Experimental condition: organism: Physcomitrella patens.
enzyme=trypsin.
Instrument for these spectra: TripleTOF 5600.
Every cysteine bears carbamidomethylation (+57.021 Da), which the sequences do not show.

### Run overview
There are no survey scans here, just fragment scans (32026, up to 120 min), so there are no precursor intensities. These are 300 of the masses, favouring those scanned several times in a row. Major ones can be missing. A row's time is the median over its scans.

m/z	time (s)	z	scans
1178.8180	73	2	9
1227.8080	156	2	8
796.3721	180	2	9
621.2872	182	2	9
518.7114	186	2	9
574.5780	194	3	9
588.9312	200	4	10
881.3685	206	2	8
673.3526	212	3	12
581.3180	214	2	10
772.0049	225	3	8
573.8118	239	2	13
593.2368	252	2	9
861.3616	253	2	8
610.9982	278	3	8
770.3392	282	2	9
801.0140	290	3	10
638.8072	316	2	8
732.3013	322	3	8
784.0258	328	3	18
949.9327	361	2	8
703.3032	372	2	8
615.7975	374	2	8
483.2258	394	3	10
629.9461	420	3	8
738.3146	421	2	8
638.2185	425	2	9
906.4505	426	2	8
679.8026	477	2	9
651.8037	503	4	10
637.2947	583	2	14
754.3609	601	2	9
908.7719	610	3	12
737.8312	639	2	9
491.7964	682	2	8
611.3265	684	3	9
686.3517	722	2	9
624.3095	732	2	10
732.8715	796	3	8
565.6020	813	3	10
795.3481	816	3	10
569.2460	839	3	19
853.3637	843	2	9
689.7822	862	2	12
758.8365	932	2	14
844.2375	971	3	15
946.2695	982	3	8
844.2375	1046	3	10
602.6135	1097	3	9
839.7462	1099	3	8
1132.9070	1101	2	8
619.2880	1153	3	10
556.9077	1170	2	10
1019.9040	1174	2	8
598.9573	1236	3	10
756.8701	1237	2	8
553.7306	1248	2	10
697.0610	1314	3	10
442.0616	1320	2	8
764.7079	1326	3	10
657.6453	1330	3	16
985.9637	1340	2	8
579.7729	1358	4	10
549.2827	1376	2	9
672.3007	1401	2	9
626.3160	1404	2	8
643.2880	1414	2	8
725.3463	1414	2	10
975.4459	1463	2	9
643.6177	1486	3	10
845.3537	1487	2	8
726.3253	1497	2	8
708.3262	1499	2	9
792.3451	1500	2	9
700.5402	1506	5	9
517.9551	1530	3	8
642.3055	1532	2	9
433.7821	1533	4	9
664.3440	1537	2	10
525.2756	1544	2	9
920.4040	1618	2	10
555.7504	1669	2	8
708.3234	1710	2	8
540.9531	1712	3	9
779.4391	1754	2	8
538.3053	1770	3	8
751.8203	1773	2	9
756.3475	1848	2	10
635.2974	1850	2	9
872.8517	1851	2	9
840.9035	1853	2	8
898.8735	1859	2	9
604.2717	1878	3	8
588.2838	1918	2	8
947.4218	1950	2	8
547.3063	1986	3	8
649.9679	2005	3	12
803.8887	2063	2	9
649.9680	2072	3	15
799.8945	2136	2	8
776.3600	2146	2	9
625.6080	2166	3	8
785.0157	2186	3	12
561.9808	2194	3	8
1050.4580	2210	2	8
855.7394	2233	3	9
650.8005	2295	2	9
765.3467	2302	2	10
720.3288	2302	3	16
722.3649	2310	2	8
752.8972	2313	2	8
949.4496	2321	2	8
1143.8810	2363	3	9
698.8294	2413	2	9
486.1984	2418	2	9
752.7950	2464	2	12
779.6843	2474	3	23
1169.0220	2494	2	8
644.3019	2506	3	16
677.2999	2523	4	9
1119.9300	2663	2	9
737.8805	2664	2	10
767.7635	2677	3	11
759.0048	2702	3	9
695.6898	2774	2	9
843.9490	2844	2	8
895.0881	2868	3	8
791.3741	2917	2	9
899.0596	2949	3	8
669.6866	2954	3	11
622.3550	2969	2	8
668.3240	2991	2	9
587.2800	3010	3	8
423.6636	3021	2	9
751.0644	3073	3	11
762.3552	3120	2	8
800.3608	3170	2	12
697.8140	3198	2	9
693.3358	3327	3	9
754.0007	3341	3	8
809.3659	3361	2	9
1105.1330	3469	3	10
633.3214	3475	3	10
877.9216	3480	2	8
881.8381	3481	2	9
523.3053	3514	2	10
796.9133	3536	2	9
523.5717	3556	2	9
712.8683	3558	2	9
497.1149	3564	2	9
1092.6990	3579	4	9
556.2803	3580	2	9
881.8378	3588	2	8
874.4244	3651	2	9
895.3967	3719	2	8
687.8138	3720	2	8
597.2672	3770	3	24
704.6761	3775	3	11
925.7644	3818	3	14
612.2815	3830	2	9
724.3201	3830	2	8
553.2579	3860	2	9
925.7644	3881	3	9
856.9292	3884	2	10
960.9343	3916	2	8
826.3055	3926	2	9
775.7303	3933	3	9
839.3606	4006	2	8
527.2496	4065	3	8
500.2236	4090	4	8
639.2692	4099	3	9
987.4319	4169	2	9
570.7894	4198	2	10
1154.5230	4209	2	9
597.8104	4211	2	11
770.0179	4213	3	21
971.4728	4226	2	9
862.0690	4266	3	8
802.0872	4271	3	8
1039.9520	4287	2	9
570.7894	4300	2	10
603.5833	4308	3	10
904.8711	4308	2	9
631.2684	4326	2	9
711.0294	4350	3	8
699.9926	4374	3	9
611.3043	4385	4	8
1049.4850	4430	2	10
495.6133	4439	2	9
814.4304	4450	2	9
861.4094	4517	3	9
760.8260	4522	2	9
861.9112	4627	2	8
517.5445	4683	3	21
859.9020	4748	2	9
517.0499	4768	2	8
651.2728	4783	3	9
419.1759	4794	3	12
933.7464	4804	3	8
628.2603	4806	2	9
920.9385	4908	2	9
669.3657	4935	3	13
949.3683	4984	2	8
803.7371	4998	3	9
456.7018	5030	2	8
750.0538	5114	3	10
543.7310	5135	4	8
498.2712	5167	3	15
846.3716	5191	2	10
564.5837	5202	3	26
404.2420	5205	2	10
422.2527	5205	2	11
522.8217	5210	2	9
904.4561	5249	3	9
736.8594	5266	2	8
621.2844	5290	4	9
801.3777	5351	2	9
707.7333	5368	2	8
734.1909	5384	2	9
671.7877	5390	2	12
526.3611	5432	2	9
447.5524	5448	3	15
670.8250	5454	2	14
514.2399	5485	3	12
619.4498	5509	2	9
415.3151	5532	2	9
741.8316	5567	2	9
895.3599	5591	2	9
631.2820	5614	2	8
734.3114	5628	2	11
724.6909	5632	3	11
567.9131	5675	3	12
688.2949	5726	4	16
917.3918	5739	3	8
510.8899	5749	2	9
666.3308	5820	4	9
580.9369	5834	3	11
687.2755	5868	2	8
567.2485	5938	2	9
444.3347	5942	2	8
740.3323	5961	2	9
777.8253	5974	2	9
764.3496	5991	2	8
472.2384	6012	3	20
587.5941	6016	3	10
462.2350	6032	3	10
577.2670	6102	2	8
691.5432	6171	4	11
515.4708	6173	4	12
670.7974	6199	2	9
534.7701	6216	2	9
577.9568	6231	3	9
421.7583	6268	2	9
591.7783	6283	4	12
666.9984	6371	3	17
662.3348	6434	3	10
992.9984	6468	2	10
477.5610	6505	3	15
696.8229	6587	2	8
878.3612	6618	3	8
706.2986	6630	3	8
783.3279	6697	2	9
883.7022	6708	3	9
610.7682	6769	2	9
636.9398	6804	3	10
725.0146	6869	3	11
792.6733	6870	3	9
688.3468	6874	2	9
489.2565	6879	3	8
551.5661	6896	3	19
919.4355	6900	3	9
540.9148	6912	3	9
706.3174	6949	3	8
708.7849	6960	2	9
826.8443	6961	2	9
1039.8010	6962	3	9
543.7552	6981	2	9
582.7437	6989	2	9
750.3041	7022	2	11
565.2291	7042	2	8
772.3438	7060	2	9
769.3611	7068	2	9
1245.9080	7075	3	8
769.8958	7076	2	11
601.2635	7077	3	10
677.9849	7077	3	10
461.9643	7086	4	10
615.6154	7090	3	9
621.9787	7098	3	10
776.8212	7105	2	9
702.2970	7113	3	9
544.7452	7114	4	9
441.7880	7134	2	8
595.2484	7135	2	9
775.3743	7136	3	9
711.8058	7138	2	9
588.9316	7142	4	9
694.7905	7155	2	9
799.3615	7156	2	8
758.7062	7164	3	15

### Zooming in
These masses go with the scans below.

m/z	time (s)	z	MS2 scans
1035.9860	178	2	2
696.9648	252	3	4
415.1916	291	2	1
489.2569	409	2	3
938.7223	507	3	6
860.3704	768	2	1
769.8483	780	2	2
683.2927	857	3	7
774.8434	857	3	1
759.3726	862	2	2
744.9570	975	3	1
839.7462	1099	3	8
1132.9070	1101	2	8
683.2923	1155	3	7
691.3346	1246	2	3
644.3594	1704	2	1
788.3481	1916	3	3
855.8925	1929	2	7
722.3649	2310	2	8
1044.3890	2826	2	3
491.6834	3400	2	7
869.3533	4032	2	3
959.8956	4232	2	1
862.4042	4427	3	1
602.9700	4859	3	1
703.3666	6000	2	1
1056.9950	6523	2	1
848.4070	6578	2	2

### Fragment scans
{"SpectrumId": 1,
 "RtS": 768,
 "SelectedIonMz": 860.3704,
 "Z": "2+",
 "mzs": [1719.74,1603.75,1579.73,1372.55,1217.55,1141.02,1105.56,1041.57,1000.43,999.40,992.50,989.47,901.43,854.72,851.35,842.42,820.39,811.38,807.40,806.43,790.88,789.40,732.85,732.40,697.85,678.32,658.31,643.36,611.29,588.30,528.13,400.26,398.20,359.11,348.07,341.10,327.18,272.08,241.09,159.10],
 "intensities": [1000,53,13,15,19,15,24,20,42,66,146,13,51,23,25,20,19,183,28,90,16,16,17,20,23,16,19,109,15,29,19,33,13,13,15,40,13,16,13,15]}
Fragment assignments: 400.26: y3 +RPK, 643.36: y6 +GAD, 806.43: y7 +Y, 992.50: y8 +W, 1105.56: y9 +I, 528.13: b5, 789.40: y7-NH3, 588.30: y10-NH3²⁺, 811.38: p-H3PO4²⁺, 851.35: p-H2O²⁺, 1719.74: p
Possible peptides: {"ASSS[Phospho]DSIWYGADRPK": "doubtful", "AS[Phospho]SSDSIWYGADRPK": "doubtful", "ASS[Phospho]SDSIWYGADRPK": "doubtful"}
The fragments leave the site open.

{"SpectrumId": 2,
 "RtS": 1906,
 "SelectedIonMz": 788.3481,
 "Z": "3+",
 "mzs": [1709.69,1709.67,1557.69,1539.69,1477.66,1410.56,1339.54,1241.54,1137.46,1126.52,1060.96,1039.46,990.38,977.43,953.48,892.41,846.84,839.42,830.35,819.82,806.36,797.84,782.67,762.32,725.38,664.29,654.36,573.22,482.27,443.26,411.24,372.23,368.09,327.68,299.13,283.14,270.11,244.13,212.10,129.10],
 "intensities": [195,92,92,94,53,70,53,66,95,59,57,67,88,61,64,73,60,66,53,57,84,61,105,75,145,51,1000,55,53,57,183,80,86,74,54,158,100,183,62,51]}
Fragment assignments: 244.13: y2 +PQ, 372.23: y3 +K, 443.26: y4 +A, 654.36: y6 +PN, 327.68: y6²⁺, 725.38: y7 +A, 839.42: y8 +N, 953.48: y9 +N, 368.09: b3 +S[Phospho]AE, 990.38: b9, 1137.46: b10 +F, 1339.54: b12 +SD, 1410.56: b13 +A, 819.82: b15²⁺ +NN, 1709.69: b16 +A, 270.11: b3-H3PO4, 892.41: b9-H3PO4, 1039.46: b10-H3PO4, 1126.52: b11-H3PO4, 1241.54: b12-H3PO4, 806.36: b16-H3PO4²⁺, 846.84: b16-NH3²⁺, 782.67: p-NH3³⁺, 212.10: PN internal, 283.14: NAP internal, 411.24: PNAK internal
Possible peptides: {"S[Phospho]AELSGHDIFSDANNAPNAKPQ": "fairly confident", "SAELS[Phospho]GHDIFSDANNAPNAKPQ": "doubtful"}
The fragments leave the site open.

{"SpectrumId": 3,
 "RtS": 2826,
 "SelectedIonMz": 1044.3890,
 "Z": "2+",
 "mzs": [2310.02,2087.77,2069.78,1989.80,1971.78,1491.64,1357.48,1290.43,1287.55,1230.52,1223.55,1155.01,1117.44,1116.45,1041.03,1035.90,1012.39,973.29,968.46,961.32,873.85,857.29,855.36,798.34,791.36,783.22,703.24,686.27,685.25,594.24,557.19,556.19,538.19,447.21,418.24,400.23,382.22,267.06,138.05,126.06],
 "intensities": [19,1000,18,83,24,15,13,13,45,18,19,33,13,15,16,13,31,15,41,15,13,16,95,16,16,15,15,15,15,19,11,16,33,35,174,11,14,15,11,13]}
Fragment assignments: 447.21: y5, 594.24: y6 +M[Oxidation], 798.34: y8 +GF, 855.36: y9 +G, 968.46: y10 +L, 1230.52: y12 +DM[Oxidation], 1287.55: y13 +G, 1491.64: y15 +GF, 973.29: b10, 1290.43: b13 +M[Oxidation]LG, 791.36: y9-CH4SO, 873.85: y18-H3PO4²⁺, 556.19: b7-H3PO4, 1012.39: p-CH4SO²⁺, 2087.77: p
Possible peptides: {"EGGES[Phospho]GGFGDM[Oxidation]LGGFM[Oxidation]GGGEK": "confident"}

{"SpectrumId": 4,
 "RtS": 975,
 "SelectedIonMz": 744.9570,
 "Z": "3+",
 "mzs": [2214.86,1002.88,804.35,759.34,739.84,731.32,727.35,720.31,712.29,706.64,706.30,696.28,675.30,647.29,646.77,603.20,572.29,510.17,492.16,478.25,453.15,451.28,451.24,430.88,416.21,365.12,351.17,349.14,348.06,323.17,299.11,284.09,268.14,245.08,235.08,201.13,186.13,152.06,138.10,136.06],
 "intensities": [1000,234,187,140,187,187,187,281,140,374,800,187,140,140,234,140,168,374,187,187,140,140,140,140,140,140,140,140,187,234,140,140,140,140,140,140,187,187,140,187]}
Fragment assignments: 720.31: y6, 675.30: y11²⁺, 804.35: y13²⁺ +EE, 1002.88: y16²⁺ +S[Phospho]DD, 186.13: y2-H2O, 731.32: y12-NH3²⁺, 201.13: a2, 712.29: p-H3PO4³⁺
Possible peptides: {"EVS[Phospho]DDEEDEEKKEEEEGK": "tentative"}

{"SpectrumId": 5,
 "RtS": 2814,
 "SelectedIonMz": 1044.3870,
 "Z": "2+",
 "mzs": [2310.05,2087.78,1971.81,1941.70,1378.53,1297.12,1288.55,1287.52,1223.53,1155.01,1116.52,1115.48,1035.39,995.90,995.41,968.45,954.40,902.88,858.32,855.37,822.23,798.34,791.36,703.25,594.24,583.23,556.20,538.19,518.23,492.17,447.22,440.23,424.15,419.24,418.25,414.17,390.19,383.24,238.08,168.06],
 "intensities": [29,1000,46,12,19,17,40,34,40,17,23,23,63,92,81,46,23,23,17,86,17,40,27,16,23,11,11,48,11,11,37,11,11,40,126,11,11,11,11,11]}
Same precursor as scan 3 and at about the same time. Recurring here: scan 3's y5, y8, y9, y10 and y13.
Fragment assignments: 390.19: y4, 447.22: y5 +G, 798.34: y8 +GFM[Oxidation], 855.37: y9 +G, 968.45: y10 +L, 1115.48: y11 +M[Oxidation], 1287.52: y13 +GD, 858.32: y17²⁺, 1223.53: y13-CH4SO, 556.20: b7-H3PO4, 703.25: b8-H3PO4, 995.41: p-H3PO4²⁺, 1035.39: p-H2O²⁺, 2087.78: p
Possible peptides: {"EGGES[Phospho]GGFGDM[Oxidation]LGGFM[Oxidation]GGGEK": "confident"}

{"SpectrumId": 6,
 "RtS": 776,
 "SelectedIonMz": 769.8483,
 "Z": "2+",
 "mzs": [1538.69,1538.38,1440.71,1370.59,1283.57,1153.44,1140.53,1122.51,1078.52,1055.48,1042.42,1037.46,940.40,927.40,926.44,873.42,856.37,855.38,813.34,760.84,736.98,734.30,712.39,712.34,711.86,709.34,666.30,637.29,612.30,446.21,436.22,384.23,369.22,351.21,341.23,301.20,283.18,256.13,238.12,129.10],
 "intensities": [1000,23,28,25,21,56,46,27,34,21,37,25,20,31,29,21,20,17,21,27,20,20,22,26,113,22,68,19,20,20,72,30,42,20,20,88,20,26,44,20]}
Fragment assignments: 666.30: y6, 927.40: y8 +NF, 1042.42: y9 +D, 1283.57: y11 +IQ, 1370.59: y12 +S, 256.13: b3 +APS, 369.22: b4 +I, 612.30: b6 +QD, 873.42: b8 +NF, 129.10: y1-H2O, 283.18: y3-H2O, 1153.44: y10-NH3, 238.12: b3-H2O, 855.38: b8-H2O, 1140.53: b11-H3PO4, 760.84: p-H2O²⁺, 1538.69: p, 446.21: NFPS internal
Possible peptides: {"APSIQDNFPST[Phospho]PGK": "leaning", "APSIQDNFPS[Phospho]TPGK": "doubtful"}
The fragments leave the site open.

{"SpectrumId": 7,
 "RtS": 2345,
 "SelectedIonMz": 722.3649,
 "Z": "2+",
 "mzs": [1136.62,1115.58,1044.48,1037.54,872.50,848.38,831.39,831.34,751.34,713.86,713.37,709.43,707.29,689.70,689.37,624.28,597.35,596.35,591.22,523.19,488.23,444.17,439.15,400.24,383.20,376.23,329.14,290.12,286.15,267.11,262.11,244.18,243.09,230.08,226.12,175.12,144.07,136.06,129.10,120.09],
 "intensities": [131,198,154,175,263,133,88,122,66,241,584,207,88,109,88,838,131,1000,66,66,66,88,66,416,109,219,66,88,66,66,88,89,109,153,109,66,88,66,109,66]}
Fragment assignments: 175.12: y1 +R, 400.24: y3 +PQ, 596.35: y5 +PV, 709.43: y6 +I, 872.50: y7 +Y, 1115.58: y9 +DQ, 230.08: b2 +DN, 329.14: b3 +V, 444.17: b4 +D, 848.38: b7 +QYI, 1044.48: b9 +PV, 286.15: y2-NH3, 831.34: b7-NH3, 713.37: p-H2O²⁺, 713.86: p-NH3²⁺
Possible peptides: {"DNVDQYIPVPQR": "confident"}

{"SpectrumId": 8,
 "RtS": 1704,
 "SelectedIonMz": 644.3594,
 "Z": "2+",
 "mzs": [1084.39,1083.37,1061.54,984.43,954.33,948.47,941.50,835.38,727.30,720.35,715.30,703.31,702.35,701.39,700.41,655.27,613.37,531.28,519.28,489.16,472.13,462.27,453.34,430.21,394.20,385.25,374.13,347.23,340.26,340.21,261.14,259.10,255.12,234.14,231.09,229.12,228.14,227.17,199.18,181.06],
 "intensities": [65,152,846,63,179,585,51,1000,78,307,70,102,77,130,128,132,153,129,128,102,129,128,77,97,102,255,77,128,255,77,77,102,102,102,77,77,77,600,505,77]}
Fragment assignments: 234.14: y2 +SK, 347.23: y3 +I, 519.28: y5 +GD, 720.35: y7 +SN, 835.38: y8 +D, 948.47: y9 +I, 1061.54: y10 +I, 531.28: y10²⁺, 227.17: b2 +LI, 340.26: b3 +I, 453.34: b4 +I, 941.50: b9, 702.35: y7-H2O, 703.31: y7-NH3, 199.18: a2, 229.12: ID internal, 259.10: SNG internal
Possible peptides: {"LIIIDSNGDISK": "confident"}

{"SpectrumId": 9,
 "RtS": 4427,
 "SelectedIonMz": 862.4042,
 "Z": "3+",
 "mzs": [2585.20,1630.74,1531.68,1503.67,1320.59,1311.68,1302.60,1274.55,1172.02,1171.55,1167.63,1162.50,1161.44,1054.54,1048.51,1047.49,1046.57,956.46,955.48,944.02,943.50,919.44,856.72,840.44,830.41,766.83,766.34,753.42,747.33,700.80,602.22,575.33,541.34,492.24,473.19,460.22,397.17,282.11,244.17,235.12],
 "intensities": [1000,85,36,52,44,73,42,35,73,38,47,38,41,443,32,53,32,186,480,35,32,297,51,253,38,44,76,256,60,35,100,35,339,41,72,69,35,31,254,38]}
Fragment assignments: 244.17: y2 +PK, 541.34: y5 +PSL, 753.42: y7 +PD, 840.44: y8 +S, 955.48: y9 +D, 1054.54: y10 +V, 1167.63: y11 +I, 1311.68: y13 +SG, 943.50: y18²⁺, 1161.44: b10, 1274.55: b11 +L, 1531.68: b14 +SGI, 766.34: b14²⁺, 1630.74: b15 +V, 473.19: b5-H3PO4, 602.22: b6-H3PO4, 1320.59: b13-H3PO4, 1162.50: b22-H2O²⁺, 1503.67: a14, 856.72: p-NH3³⁺, 2585.20: p, 235.12: PH internal, 575.33: PHQVL internal
Possible peptides: {"S[Phospho]GSCVEPHQVLSGIVDSPDPSLPK": "tentative", "SGS[Phospho]CVEPHQVLSGIVDSPDPSLPK": "doubtful"}
The fragments leave the site open.

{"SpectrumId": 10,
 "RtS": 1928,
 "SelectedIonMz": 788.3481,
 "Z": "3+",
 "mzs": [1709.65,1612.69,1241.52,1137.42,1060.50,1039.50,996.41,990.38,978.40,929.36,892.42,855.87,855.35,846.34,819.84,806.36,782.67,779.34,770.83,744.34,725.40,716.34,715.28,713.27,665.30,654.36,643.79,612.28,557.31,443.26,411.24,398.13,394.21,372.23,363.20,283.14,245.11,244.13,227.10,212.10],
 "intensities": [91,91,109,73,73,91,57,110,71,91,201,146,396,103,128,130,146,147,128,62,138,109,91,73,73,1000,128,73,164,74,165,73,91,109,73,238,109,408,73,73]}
Same precursor as scan 2 and at about the same time. A modification may sit on another residue here, which would move the fragments between the two sites. Recurring here: that scan's b9, b16, y2, y3, y4 and y6.
Fragment assignments: 244.13: y2 +PQ, 372.23: y3 +K, 443.26: y4 +A, 557.31: y5 +N, 654.36: y6 +P, 725.40: y7 +A, 363.20: y7²⁺, 990.38: b9, 1709.65: b16, 855.35: b16²⁺, 996.41: b19²⁺ +PNA, 227.10: y2-NH3, 779.34: b8-H3PO4, 892.42: b9-H3PO4, 1039.50: b10-H3PO4, 1241.52: b12-H3PO4, 770.83: b15-H3PO4²⁺, 806.36: b16-H3PO4²⁺, 846.34: b16-H2O²⁺, 782.67: p-NH3³⁺, 411.24: PNAK internal
Possible peptides: {"SAELS[Phospho]GHDIFSDANNAPNAKPQ": "tentative", "S[Phospho]AELSGHDIFSDANNAPNAKPQ": "doubtful"}
The fragments leave the site open.

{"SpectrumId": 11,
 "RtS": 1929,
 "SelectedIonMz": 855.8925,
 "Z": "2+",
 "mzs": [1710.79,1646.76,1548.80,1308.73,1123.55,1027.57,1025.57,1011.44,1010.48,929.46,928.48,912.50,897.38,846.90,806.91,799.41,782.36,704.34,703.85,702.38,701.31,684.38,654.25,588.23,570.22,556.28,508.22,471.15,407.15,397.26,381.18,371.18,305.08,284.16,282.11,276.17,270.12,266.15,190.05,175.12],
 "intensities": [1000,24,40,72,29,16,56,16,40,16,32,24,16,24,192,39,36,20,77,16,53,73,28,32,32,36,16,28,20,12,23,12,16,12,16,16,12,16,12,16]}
Fragment assignments: 175.12: y1 +R, 276.17: y2 +T, 654.25: y5 +PNS[Phospho], 782.36: y6 +K, 897.38: y7 +D, 1010.48: y8 +L, 1123.55: y9 +L, 703.85: y12²⁺ +PSV, 190.05: b1 +[Acetyl]-M[Oxidation], 305.08: b2 +D, 588.23: b5 +PSV, 701.31: b6 +L, 556.28: y5-H3PO4, 684.38: y6-H3PO4, 799.41: y7-H3PO4, 912.50: y8-H3PO4, 1025.57: y9-H3PO4, 1308.73: y12-H3PO4, 471.15: b4-H2O, 570.22: b5-H2O, 806.91: p-H3PO4²⁺, 846.90: p-H2O²⁺
Possible peptides: {"[Acetyl]-M[Oxidation]DPSVLLDKPNS[Phospho]TR": "fairly confident", "[Acetyl]-M[Oxidation]DPSVLLDKPNST[Phospho]R": "doubtful"}
The fragments leave the site open.

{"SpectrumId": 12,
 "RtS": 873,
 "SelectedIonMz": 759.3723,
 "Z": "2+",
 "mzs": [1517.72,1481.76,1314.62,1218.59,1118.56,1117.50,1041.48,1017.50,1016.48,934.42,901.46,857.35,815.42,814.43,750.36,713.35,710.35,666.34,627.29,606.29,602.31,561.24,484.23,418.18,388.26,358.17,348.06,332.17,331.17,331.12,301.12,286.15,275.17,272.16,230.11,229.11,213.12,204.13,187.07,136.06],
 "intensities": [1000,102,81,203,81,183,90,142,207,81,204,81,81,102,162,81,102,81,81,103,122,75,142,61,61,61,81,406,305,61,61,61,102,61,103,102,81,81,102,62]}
Fragment assignments: 204.13: y2 +GK, 275.17: y3 +A, 388.26: y4 +L, 814.43: y8, 901.46: y9 +S, 1016.48: y10 +D, 1218.59: y12 +TT, 666.34: y13²⁺ +I, 187.07: b2 +GE, 1314.62: b13, 484.23: b5-H2O, 272.16: a3, 750.36: p-H2O²⁺
Possible peptides: {"GEITTDSPEEALAGK": "confident"}

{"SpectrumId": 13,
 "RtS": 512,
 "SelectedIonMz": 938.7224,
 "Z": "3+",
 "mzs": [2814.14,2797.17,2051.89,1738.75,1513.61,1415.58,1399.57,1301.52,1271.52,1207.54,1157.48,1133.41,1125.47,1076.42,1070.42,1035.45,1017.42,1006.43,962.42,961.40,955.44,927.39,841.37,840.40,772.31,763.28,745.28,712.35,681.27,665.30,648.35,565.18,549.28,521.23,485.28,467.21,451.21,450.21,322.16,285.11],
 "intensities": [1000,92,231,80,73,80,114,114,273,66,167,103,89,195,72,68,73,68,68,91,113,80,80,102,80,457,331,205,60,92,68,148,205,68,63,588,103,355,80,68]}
Fragment assignments: 322.16: y2 +M[Oxidation]R, 450.21: y3 +Q, 549.28: y4 +V, 712.35: y5 +Y, 840.40: y6 +Q, 955.44: y7 +D, 1157.48: y9 +SD, 1271.52: y10 +N, 1399.57: y11 +Q, 1513.61: y12 +N, 841.37: y14²⁺ +PA, 1738.75: y15 +G, 927.39: y16²⁺ +D, 2051.89: y18 +PT, 1125.47: y20²⁺ +PT, 565.18: b4, 763.28: b6 +PT, 961.40: b8 +PT, 1076.42: b9 +D, 1133.41: b10 +G, 1301.52: b12 +PA, 1415.58: b13 +N, 772.31: b14²⁺ +Q, 485.28: y4-CH4SO, 648.35: y5-CH4SO, 1017.42: y18-H2O²⁺, 467.21: b4-H3PO4, 665.30: b6-H3PO4, 745.28: b6-H2O, 1035.45: b10-H3PO4, 2814.14: p
Possible peptides: {"HM[Oxidation]S[Phospho]LPTPTDGPANQNSDDQYVQM[Oxidation]R": "confident"}

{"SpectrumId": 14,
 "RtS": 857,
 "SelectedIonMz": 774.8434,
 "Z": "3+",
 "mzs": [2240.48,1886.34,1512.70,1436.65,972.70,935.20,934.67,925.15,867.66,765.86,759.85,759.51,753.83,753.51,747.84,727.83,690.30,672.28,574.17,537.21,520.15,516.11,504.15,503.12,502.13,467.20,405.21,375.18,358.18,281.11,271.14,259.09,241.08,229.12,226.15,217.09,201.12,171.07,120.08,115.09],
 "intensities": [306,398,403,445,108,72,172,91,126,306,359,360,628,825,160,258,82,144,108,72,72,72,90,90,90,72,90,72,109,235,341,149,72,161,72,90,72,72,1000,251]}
Fragment assignments: -
Possible peptides: no peptide assigned

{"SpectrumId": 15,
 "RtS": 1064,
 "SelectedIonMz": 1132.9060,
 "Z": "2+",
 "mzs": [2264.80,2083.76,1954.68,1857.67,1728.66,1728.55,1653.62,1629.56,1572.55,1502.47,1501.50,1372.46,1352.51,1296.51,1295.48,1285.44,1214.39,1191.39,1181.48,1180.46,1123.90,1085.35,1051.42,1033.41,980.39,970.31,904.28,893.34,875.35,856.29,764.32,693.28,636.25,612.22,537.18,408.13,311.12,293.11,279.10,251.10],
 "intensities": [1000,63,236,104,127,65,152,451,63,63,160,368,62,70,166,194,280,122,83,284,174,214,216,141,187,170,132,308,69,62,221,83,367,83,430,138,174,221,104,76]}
Fragment assignments: 311.12: y2 +EY, 612.22: y5 +DGE, 856.29: y7 +ED, 970.31: y9 +GG, 1085.35: y10 +D, 1214.39: y11 +E, 1285.44: y12 +A, 1372.46: y13 +S, 1501.50: y14 +E, 1572.55: y15 +A, 1629.56: y16 +G, 1728.66: y17 +V, 1857.67: y18 +E, 279.10: b2 +DY, 408.13: b3 +E, 537.18: b4 +E, 636.25: b5 +V, 693.28: b6 +G, 764.32: b7 +A, 893.34: b8 +E, 980.39: b9 +S, 1051.42: b10 +A, 1180.46: b11 +E, 1295.48: b12 +D, 1352.51: b13 +G, 1653.62: b16 +GED, 1954.68: b19 +DGE, 2083.76: b20 +E, 293.11: y2-H2O, 875.35: b8-H2O, 1033.41: b10-H2O, 251.10: a2, 1123.90: p-H2O²⁺, 2264.80: p
Possible peptides: {"DYEEVGAESAEDGGEDDGEEY": "fairly confident"}

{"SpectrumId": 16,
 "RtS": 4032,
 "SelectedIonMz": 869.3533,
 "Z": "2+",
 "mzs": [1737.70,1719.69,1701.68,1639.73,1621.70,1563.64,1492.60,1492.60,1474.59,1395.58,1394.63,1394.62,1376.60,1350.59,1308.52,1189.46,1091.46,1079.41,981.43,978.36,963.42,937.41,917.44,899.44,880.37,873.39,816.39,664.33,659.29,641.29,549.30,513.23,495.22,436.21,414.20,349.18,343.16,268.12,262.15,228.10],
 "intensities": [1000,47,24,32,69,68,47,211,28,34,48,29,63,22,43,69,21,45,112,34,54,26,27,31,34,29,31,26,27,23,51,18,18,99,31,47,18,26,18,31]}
Fragment assignments: 262.15: y2 +SR, 349.18: y3 +S, 436.21: y4 +S, 549.30: y5 +L, 664.33: y6 +D, 978.36: y8 +S[Phospho]M[Oxidation], 1079.41: y9 +T, 1308.52: y11 +TQ, 1492.60: y13 +PS, 1563.64: y14 +A, 343.16: b4, 659.29: b7 +STQ, 880.37: y8-H3PO4, 981.43: y9-H3PO4, 1189.46: y10-H2O, 1394.62: y13-H3PO4, 1474.59: y13-H2O, 228.10: b3-H2O, 513.23: b6-H2O, 641.29: b7-H2O, 1737.70: p, 414.20: PSTQ internal
Possible peptides: {"SSAPSTQTS[Phospho]M[Oxidation]DLSSSR": "confident"}

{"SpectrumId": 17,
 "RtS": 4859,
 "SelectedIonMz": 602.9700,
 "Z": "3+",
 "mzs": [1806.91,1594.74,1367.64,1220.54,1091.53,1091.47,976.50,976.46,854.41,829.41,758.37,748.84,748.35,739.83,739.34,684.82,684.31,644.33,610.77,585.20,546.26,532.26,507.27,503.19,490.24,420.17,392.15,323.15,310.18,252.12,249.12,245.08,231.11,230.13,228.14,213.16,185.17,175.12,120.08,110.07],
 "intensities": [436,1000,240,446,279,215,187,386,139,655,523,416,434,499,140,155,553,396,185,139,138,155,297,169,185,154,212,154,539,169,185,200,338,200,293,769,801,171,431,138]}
Fragment assignments: 175.12: y1 +R, 507.27: y4 +NAF, 644.33: y5 +H, 758.37: y6 +N, 829.41: y7 +A, 976.46: y8 +F, 546.26: y9²⁺ +D, 1220.54: y10 +E, 610.77: y10²⁺, 684.31: y11²⁺ +F, 748.35: y12²⁺ +Q, 1594.74: y13 +V, 854.41: y14²⁺ +L, 213.16: b2 +VL, 490.24: y4-NH3, 739.34: y12-H2O²⁺, 739.83: y12-NH3²⁺, 185.17: a2, 228.14: VQ internal, 245.08: ED internal, 323.15: ANH internal, 110.07: imm H, 120.08: imm F
Possible peptides: {"VLVQFEDFANHNAFR": "confident"}

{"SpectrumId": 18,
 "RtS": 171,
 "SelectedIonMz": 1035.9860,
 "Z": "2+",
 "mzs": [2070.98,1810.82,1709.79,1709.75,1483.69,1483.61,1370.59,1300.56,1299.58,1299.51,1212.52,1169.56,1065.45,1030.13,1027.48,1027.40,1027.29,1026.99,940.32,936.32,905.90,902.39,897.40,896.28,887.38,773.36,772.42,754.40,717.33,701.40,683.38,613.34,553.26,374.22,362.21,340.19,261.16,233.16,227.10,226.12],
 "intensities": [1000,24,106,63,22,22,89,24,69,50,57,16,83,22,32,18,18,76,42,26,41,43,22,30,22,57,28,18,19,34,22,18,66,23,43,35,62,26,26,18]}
Fragment assignments: 553.26: y4, 773.36: y6 +GY, 902.39: y7 +E, 1065.45: y8 +Y, 1212.52: y9 +F, 1370.59: y11 +AS, 1483.69: y12 +L, 1709.75: y14 +PE, 905.90: y15²⁺ +T, 261.16: b2 +LF, 362.21: b3 +T, 701.40: b6 +PEL, 772.42: b7 +A, 1810.82: b15, 897.40: y15-NH3²⁺, 683.38: b6-H2O, 754.40: b7-H2O, 233.16: a2, 1026.99: p-H2O²⁺, 1027.48: p-NH3²⁺, 2070.98: p
Possible peptides: {"LFTPELASFYEGYYENK": "confident"}

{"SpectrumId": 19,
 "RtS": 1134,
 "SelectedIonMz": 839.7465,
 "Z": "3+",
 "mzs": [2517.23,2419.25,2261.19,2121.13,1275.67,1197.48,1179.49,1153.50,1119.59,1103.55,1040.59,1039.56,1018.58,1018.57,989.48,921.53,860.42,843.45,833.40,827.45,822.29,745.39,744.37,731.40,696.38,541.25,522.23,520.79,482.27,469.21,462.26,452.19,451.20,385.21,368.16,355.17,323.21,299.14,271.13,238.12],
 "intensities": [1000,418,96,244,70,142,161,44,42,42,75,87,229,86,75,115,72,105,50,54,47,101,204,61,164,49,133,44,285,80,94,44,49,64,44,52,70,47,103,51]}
Fragment assignments: 696.38: y6, 921.53: y8 +PK, 1018.58: y9 +P, 827.45: y14²⁺, 2121.13: y18, 2261.19: y20-H2O, 299.14: b4-H3PO4, 2517.23: p, 323.21: PPK internal
Possible peptides: {"S[Phospho]ASAPQELQHLEQPPKPQQPAR": "tentative", "SAS[Phospho]APQELQHLEQPPKPQQPAR": "doubtful"}
The fragments leave the site open.

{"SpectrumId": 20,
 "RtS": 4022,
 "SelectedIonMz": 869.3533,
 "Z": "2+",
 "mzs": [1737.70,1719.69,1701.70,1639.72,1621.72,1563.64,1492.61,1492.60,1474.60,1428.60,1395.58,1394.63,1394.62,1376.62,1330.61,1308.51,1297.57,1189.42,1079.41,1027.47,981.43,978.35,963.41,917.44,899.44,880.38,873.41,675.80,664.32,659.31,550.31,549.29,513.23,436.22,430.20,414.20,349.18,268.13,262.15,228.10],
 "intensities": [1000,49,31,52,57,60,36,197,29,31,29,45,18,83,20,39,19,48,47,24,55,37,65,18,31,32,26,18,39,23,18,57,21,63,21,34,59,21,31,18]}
Same precursor as scan 16 and at about the same time. The peaks in common include scan 16's y4, y5, y6, y8, y9, y11, y13 and y14.
Fragment assignments: 262.15: y2 +SR, 349.18: y3 +S, 436.22: y4 +S, 549.29: y5 +L, 664.32: y6 +D, 978.35: y8 +S[Phospho]M[Oxidation], 1079.41: y9 +T, 1308.51: y11 +TQ, 1492.60: y13 +PS, 1563.64: y14 +A, 430.20: b5, 659.31: b7 +TQ, 1189.42: b11, 880.38: y8-H3PO4, 981.43: y9-H3PO4, 1297.57: y12-H3PO4, 1394.62: y13-H3PO4, 1428.60: y13-CH4SO, 1474.60: y13-H2O, 228.10: b3-H2O, 513.23: b6-H2O, 1737.70: p, 414.20: PSTQ internal
Possible peptides: {"SSAPSTQTS[Phospho]M[Oxidation]DLSSSR": "fairly confident"}

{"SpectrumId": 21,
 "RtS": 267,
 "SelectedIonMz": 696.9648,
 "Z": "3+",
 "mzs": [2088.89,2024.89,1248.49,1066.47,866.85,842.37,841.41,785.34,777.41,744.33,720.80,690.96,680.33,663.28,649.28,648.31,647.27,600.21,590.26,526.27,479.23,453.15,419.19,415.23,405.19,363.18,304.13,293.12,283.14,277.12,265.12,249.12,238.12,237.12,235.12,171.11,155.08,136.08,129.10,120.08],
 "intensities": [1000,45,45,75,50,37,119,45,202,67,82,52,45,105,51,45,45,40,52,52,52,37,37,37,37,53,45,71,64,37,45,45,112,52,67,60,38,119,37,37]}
Fragment assignments: 479.23: y5, 744.33: y7 +HQ, 841.41: y8 +P, 647.27: y11²⁺ +YCE, 720.80: y12²⁺ +F, 785.34: y13²⁺ +E, 866.85: y14²⁺ +Y, 663.28: y17³⁺ +PGT, 649.28: b6, 1248.49: b10, 129.10: y1-H2O, 277.12: y2-NH3, 405.19: y4-NH3, 415.23: y5-CH4SO, 590.26: y6-NH3, 1066.47: y10-CH4SO, 238.12: b3-H2O, 171.11: a2, 690.96: p-H2O³⁺, 2088.89: p, 363.18: PHQ internal, 419.19: PGTY internal, 453.15: YCE internal, 600.21: EFYC internal, 120.08: imm F, 136.08: imm Y
Possible peptides: {"TPGTYEFYCEPHQGAGM[Oxidation]K": "fairly confident"}

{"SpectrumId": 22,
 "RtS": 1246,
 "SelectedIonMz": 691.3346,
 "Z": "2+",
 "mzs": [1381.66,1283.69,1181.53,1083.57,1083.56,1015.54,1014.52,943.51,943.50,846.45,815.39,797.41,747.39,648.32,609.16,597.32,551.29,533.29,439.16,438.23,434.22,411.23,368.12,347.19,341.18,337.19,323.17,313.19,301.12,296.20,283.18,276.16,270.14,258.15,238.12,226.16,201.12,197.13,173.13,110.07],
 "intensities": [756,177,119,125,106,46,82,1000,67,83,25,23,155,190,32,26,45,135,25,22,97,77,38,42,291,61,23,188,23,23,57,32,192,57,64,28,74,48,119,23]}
Fragment assignments: 276.16: y2 +EK, 347.19: y3 +A, 434.22: y4 +S, 533.29: y5 +V, 648.32: y6 +D, 747.39: y7 +V, 846.45: y8 +V, 943.51: y9 +P, 1181.53: y11 +S[Phospho]A, 201.12: b2 +SL, 368.12: b3 +S[Phospho], 439.16: b4 +A, 258.15: y2-H2O, 1083.57: y11-H3PO4, 270.14: b3-H3PO4, 341.18: b4-H3PO4, 438.23: b5-H3PO4, 173.13: a2, 1381.66: p, 197.13: PV internal, 597.32: PVVDVS internal
Possible peptides: {"SLS[Phospho]APVVDVSAEK": "confident"}

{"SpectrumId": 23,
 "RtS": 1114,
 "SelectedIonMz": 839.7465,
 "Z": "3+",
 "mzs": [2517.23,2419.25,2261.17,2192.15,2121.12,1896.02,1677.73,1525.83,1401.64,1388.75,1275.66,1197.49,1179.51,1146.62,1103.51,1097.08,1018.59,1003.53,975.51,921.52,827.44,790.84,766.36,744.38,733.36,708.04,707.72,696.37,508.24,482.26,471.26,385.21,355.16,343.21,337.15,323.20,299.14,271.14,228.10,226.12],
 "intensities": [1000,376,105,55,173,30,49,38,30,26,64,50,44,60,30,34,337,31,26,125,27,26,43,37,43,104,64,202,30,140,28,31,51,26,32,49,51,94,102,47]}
Fragment assignments: 343.21: y3 +PAR, 471.26: y4 +Q, 696.37: y6 +PQ, 921.52: y8 +PK, 1018.59: y9 +P, 1146.62: y10 +Q, 1275.66: y11 +E, 1388.75: y12 +L, 1525.83: y13 +H, 827.44: y14²⁺ +Q, 1896.02: y16 +EL, 2121.12: y18 +PQ, 2192.15: y19 +A, 1003.53: y17-H2O²⁺, 2261.17: y20-H2O, 228.10: b3-H3PO4, 299.14: b4-H3PO4, 766.36: b8-H3PO4, 323.20: PPK internal, 337.15: PQE-H2O internal, 355.16: PQE internal, 733.36: PQELQH internal
Possible peptides: {"S[Phospho]ASAPQELQHLEQPPKPQQPAR": "tentative", "SAS[Phospho]APQELQHLEQPPKPQQPAR": "doubtful"}
The fragments leave the site open.

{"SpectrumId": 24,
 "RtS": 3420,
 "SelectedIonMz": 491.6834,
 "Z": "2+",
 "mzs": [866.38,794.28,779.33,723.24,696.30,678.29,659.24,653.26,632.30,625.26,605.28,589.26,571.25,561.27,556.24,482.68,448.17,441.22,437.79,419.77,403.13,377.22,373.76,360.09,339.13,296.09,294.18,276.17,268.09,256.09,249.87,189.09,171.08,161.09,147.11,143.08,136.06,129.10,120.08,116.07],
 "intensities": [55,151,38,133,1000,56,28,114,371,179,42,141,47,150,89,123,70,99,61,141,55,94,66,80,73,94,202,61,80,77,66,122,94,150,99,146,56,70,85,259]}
Fragment assignments: 147.11: y1 +K, 294.18: y2 +F, 441.22: y3 +M[Oxidation], 556.24: y4 +D, 723.24: y5 +S[Phospho], 794.28: y6 +A, 448.17: y7²⁺ +T, 189.09: b2 +ST, 129.10: y1-H2O, 276.17: y2-H2O, 377.22: y3-CH4SO, 625.26: y5-H3PO4, 659.24: y5-CH4SO, 696.30: y6-H3PO4, 171.08: b2-H2O, 161.09: a2, 482.68: p-H2O²⁺, 120.08: imm F
Possible peptides: {"STAS[Phospho]DM[Oxidation]FK": "confident"}

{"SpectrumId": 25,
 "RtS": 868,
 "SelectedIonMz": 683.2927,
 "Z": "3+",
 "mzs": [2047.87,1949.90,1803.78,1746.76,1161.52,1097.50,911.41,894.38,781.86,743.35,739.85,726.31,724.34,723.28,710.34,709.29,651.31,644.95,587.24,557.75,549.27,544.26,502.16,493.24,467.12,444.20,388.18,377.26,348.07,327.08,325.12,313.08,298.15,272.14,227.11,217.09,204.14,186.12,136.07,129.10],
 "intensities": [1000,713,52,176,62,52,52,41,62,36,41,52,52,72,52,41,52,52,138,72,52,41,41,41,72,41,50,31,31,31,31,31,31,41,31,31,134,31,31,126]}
Fragment assignments: 204.14: y2 +GK, 272.14: b2 +RD, 587.24: b5 +AED, 743.35: b6 +R, 493.24: b8²⁺ +LE, 557.75: b9²⁺ +E, 724.34: b12²⁺ +LGY, 781.86: b13²⁺ +D, 129.10: y1-H2O, 388.18: y4-H3PO4, 723.28: y7-H3PO4, 739.85: y13-H3PO4²⁺, 726.31: b6-NH3, 1097.50: b9-NH3, 1746.76: b15-H3PO4, 1803.78: b16-H3PO4, 2047.87: p
Possible peptides: {"RDAEDRLEELGYDS[Phospho]DGK": "confident"}

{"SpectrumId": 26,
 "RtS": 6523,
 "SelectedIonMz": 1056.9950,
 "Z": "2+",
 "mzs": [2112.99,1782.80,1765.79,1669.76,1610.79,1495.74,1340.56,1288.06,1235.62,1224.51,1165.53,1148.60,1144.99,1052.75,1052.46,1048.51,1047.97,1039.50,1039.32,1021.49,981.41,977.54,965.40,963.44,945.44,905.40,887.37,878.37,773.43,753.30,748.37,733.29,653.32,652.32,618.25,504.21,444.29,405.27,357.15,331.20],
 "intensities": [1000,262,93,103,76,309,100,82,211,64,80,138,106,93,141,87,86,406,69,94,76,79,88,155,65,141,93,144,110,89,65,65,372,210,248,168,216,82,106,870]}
Fragment assignments: 331.20: y3 +PSK, 444.29: y4 +I, 773.43: y7 +SLE, 977.54: y9 +GF, 1148.60: y11 +GN, 1235.62: y12 +S, 1495.74: y14 +PY, 748.37: y14²⁺, 357.15: b4, 504.21: b5 +F, 618.25: b6 +N, 878.37: b8 +PY, 965.40: b9 +S, 1340.56: b13, 1782.80: b17, 1765.79: b17-NH3, 2112.99: p
Possible peptides: {"[Gln->pyro-Glu]-QSTGFNPYSGNGFSLEIPSK": "fairly confident"}

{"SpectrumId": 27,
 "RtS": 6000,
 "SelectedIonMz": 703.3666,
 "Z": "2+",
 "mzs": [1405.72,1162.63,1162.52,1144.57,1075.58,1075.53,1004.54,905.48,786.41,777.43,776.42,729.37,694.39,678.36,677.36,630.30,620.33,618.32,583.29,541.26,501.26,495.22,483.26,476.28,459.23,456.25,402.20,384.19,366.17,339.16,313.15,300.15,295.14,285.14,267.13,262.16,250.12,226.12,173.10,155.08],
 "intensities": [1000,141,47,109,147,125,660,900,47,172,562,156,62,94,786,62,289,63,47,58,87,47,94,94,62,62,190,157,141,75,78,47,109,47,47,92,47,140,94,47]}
Fragment assignments: 262.16: y2 +SR, 476.28: y4 +TI, 620.33: y6 +GS, 677.36: y7 +G, 776.42: y8 +V, 905.48: y9 +E, 1004.54: y10 +V, 1075.58: y11 +A, 1162.63: y12 +S, 402.20: b5, 501.26: b6 +V, 630.30: b7 +E, 729.37: b8 +V, 786.41: b9 +G, 1144.57: b13, 155.08: b2-H2O, 226.12: b3-H2O, 313.15: b4-H2O, 384.19: b5-H2O, 483.26: b6-H2O, 1405.72: p
Possible peptides: {"ATASAVEVGGSTISR": "confident"}

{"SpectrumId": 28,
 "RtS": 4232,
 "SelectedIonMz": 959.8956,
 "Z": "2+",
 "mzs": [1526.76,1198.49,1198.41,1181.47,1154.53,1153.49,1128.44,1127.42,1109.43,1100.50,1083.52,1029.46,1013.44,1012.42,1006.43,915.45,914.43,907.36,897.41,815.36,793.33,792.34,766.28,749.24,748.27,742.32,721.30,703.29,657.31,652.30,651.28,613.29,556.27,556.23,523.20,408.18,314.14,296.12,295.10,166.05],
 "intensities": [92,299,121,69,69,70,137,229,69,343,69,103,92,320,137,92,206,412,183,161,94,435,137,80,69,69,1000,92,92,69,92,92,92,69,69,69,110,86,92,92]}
Fragment assignments: 295.10: y2 +EM[Oxidation], 408.18: y3 +L, 523.20: y4 +D, 721.30: y6 +PT, 792.34: y7 +A, 907.36: y8 +D, 1006.43: y9 +V, 1153.49: y10 +F, 766.28: b6, 1012.42: b8 +FV, 1127.42: b9 +D, 1198.49: b10 +A, 657.31: y6-CH4SO, 703.29: y6-H2O, 748.27: b6-H2O, 749.24: b6-NH3, 815.36: b7-H3PO4, 914.43: b8-H3PO4, 1029.46: b9-H3PO4, 1109.43: b9-H2O, 1100.50: b10-H3PO4, 1181.47: b10-NH3
Possible peptides: {"QIS[Phospho]NNEFVDAPTDLEM[Oxidation]": "confident"}

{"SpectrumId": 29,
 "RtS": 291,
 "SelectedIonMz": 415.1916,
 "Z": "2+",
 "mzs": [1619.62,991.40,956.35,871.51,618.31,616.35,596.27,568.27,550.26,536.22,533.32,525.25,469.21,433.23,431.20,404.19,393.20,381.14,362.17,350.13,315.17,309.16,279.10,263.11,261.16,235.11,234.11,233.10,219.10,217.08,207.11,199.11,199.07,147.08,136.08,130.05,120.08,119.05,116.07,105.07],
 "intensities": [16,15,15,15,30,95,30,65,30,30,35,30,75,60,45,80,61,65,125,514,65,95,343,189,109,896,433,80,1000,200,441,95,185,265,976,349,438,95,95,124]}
Fragment assignments: 147.08: y1 +Q, 234.11: y2 +S, 235.11: b2 +AY, 350.13: b3 +D, 596.27: b5 +FV, 130.05: y1-NH3, 217.08: y2-NH3, 315.17: y3-H2O, 207.11: a2, 568.27: a5, 362.17: DFV internal, 120.08: imm F, 136.08: imm Y
Possible peptides: {"AYDFVSQ": "fairly confident"}

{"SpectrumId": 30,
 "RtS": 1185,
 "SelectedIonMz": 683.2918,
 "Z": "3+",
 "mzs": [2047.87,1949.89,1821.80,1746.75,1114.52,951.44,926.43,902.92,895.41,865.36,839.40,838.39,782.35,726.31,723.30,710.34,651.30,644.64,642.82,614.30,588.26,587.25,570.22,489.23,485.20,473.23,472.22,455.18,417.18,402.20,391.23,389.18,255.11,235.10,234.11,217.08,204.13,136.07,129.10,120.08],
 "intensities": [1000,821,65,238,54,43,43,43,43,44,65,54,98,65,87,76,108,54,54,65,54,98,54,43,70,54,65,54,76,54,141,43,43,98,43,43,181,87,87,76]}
Fragment assignments: 204.13: y2 +GK, 472.22: b4, 587.25: b5 +D, 1114.52: b9, 614.30: b10²⁺ +L, 642.82: b11²⁺ +G, 865.36: b14²⁺ +YDS[Phospho], 723.30: y7-H3PO4, 255.11: b2-NH3, 455.18: b4-NH3, 570.22: b5-NH3, 726.31: b6-NH3, 839.40: b7-NH3, 1746.75: b15-H3PO4, 2047.87: p, 136.07: imm Y
Possible peptides: {"RDAEDRLEELGYDS[Phospho]DGK": "fairly confident"}

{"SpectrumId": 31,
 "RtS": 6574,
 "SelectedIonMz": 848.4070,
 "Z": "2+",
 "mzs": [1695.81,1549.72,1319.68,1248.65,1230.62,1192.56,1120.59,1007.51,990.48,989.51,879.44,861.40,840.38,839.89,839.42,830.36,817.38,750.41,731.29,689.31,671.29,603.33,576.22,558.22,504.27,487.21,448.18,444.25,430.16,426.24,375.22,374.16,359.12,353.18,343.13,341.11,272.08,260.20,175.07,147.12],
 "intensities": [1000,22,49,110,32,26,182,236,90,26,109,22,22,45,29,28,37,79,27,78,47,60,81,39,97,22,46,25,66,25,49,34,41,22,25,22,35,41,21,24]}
Fragment assignments: 147.12: y1 +K, 260.20: y2 +L, 375.22: y3 +D, 504.27: y4 +E, 603.33: y5 +V, 750.41: y6 +F, 879.44: y7 +E, 1007.51: y8 +Q, 1120.59: y9 +I, 1248.65: y10 +Q, 1319.68: y11 +A, 576.22: b6, 689.31: b7 +I, 817.38: b8 +Q, 1192.56: b11 +EFV, 1549.72: b14 +EDL, 989.51: y8-H2O, 990.48: y8-NH3, 1230.62: y10-H2O, 272.08: b3-H2O, 359.12: b4-H2O, 430.16: b5-H2O, 558.22: b6-H2O, 671.29: b7-H2O, 175.07: a2, 839.89: p-NH3²⁺, 1695.81: p, 374.16: SSAQ internal
Possible peptides: {"SDSSAQIQEFVEDLK": "confident"}

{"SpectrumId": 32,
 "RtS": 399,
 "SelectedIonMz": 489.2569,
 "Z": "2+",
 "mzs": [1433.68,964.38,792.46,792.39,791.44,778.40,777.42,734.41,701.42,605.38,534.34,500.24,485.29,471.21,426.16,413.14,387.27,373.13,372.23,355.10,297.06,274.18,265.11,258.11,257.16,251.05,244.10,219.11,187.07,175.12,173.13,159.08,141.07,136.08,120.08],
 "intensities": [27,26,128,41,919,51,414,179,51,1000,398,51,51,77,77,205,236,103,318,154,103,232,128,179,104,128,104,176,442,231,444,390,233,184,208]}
Fragment assignments: 175.12: y1 +R, 274.18: y2 +V, 387.27: y3 +I, 534.34: y4 +F, 605.38: y5 +A, 734.41: y6 +E, 791.44: y7 +G, 187.07: b2 +DA, 244.10: b3 +G, 373.13: b4 +E, 257.16: y2-NH3, 426.16: b5-H2O, 159.08: a2, 219.11: AF internal, 258.11: AGE internal, 120.08: imm F
Possible peptides: {"DAGEAFIVR": "confident"}

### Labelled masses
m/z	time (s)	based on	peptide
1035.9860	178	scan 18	LFTPELASFYEGYYENK
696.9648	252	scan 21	TPGTYEFYCEPHQGAGM[Oxidation]K
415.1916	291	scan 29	AYDFVSQ
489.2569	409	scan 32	DAGEAFIVR
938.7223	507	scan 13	HM[Oxidation]S[Phospho]LPTPTDGPANQNSDDQYVQM[Oxidation]R
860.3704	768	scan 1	ASSS[Phospho]DSIWYGADRPK (site uncertain)
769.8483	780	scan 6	APSIQDNFPST[Phospho]PGK (site uncertain)
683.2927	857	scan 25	RDAEDRLEELGYDS[Phospho]DGK
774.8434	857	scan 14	unknown
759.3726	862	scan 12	GEITTDSPEEALAGK
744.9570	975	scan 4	EVS[Phospho]DDEEDEEKKEEEEGK (uncertain)
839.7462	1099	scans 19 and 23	S[Phospho]ASAPQELQHLEQPPKPQQPAR (site uncertain)
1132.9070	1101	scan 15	DYEEVGAESAEDGGEDDGEEY
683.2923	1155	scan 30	RDAEDRLEELGYDS[Phospho]DGK
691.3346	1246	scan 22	SLS[Phospho]APVVDVSAEK
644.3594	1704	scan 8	LIIIDSNGDISK
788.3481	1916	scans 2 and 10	S[Phospho]AELSGHDIFSDANNAPNAKPQ (site uncertain)
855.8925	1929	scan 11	[Acetyl]-M[Oxidation]DPSVLLDKPNS[Phospho]TR (site uncertain)
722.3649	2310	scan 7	DNVDQYIPVPQR
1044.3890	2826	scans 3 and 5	EGGES[Phospho]GGFGDM[Oxidation]LGGFM[Oxidation]GGGEK
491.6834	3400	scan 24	STAS[Phospho]DM[Oxidation]FK
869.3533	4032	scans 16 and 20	SSAPSTQTS[Phospho]M[Oxidation]DLSSSR
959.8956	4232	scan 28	QIS[Phospho]NNEFVDAPTDLEM[Oxidation]
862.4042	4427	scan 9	S[Phospho]GSCVEPHQVLSGIVDSPDPSLPK (site uncertain)
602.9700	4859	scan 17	VLVQFEDFANHNAFR
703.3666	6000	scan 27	ATASAVEVGGSTISR
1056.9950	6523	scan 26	[Gln->pyro-Glu]-QSTGFNPYSGNGFSLEIPSK
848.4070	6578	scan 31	SDSSAQIQEFVEDLK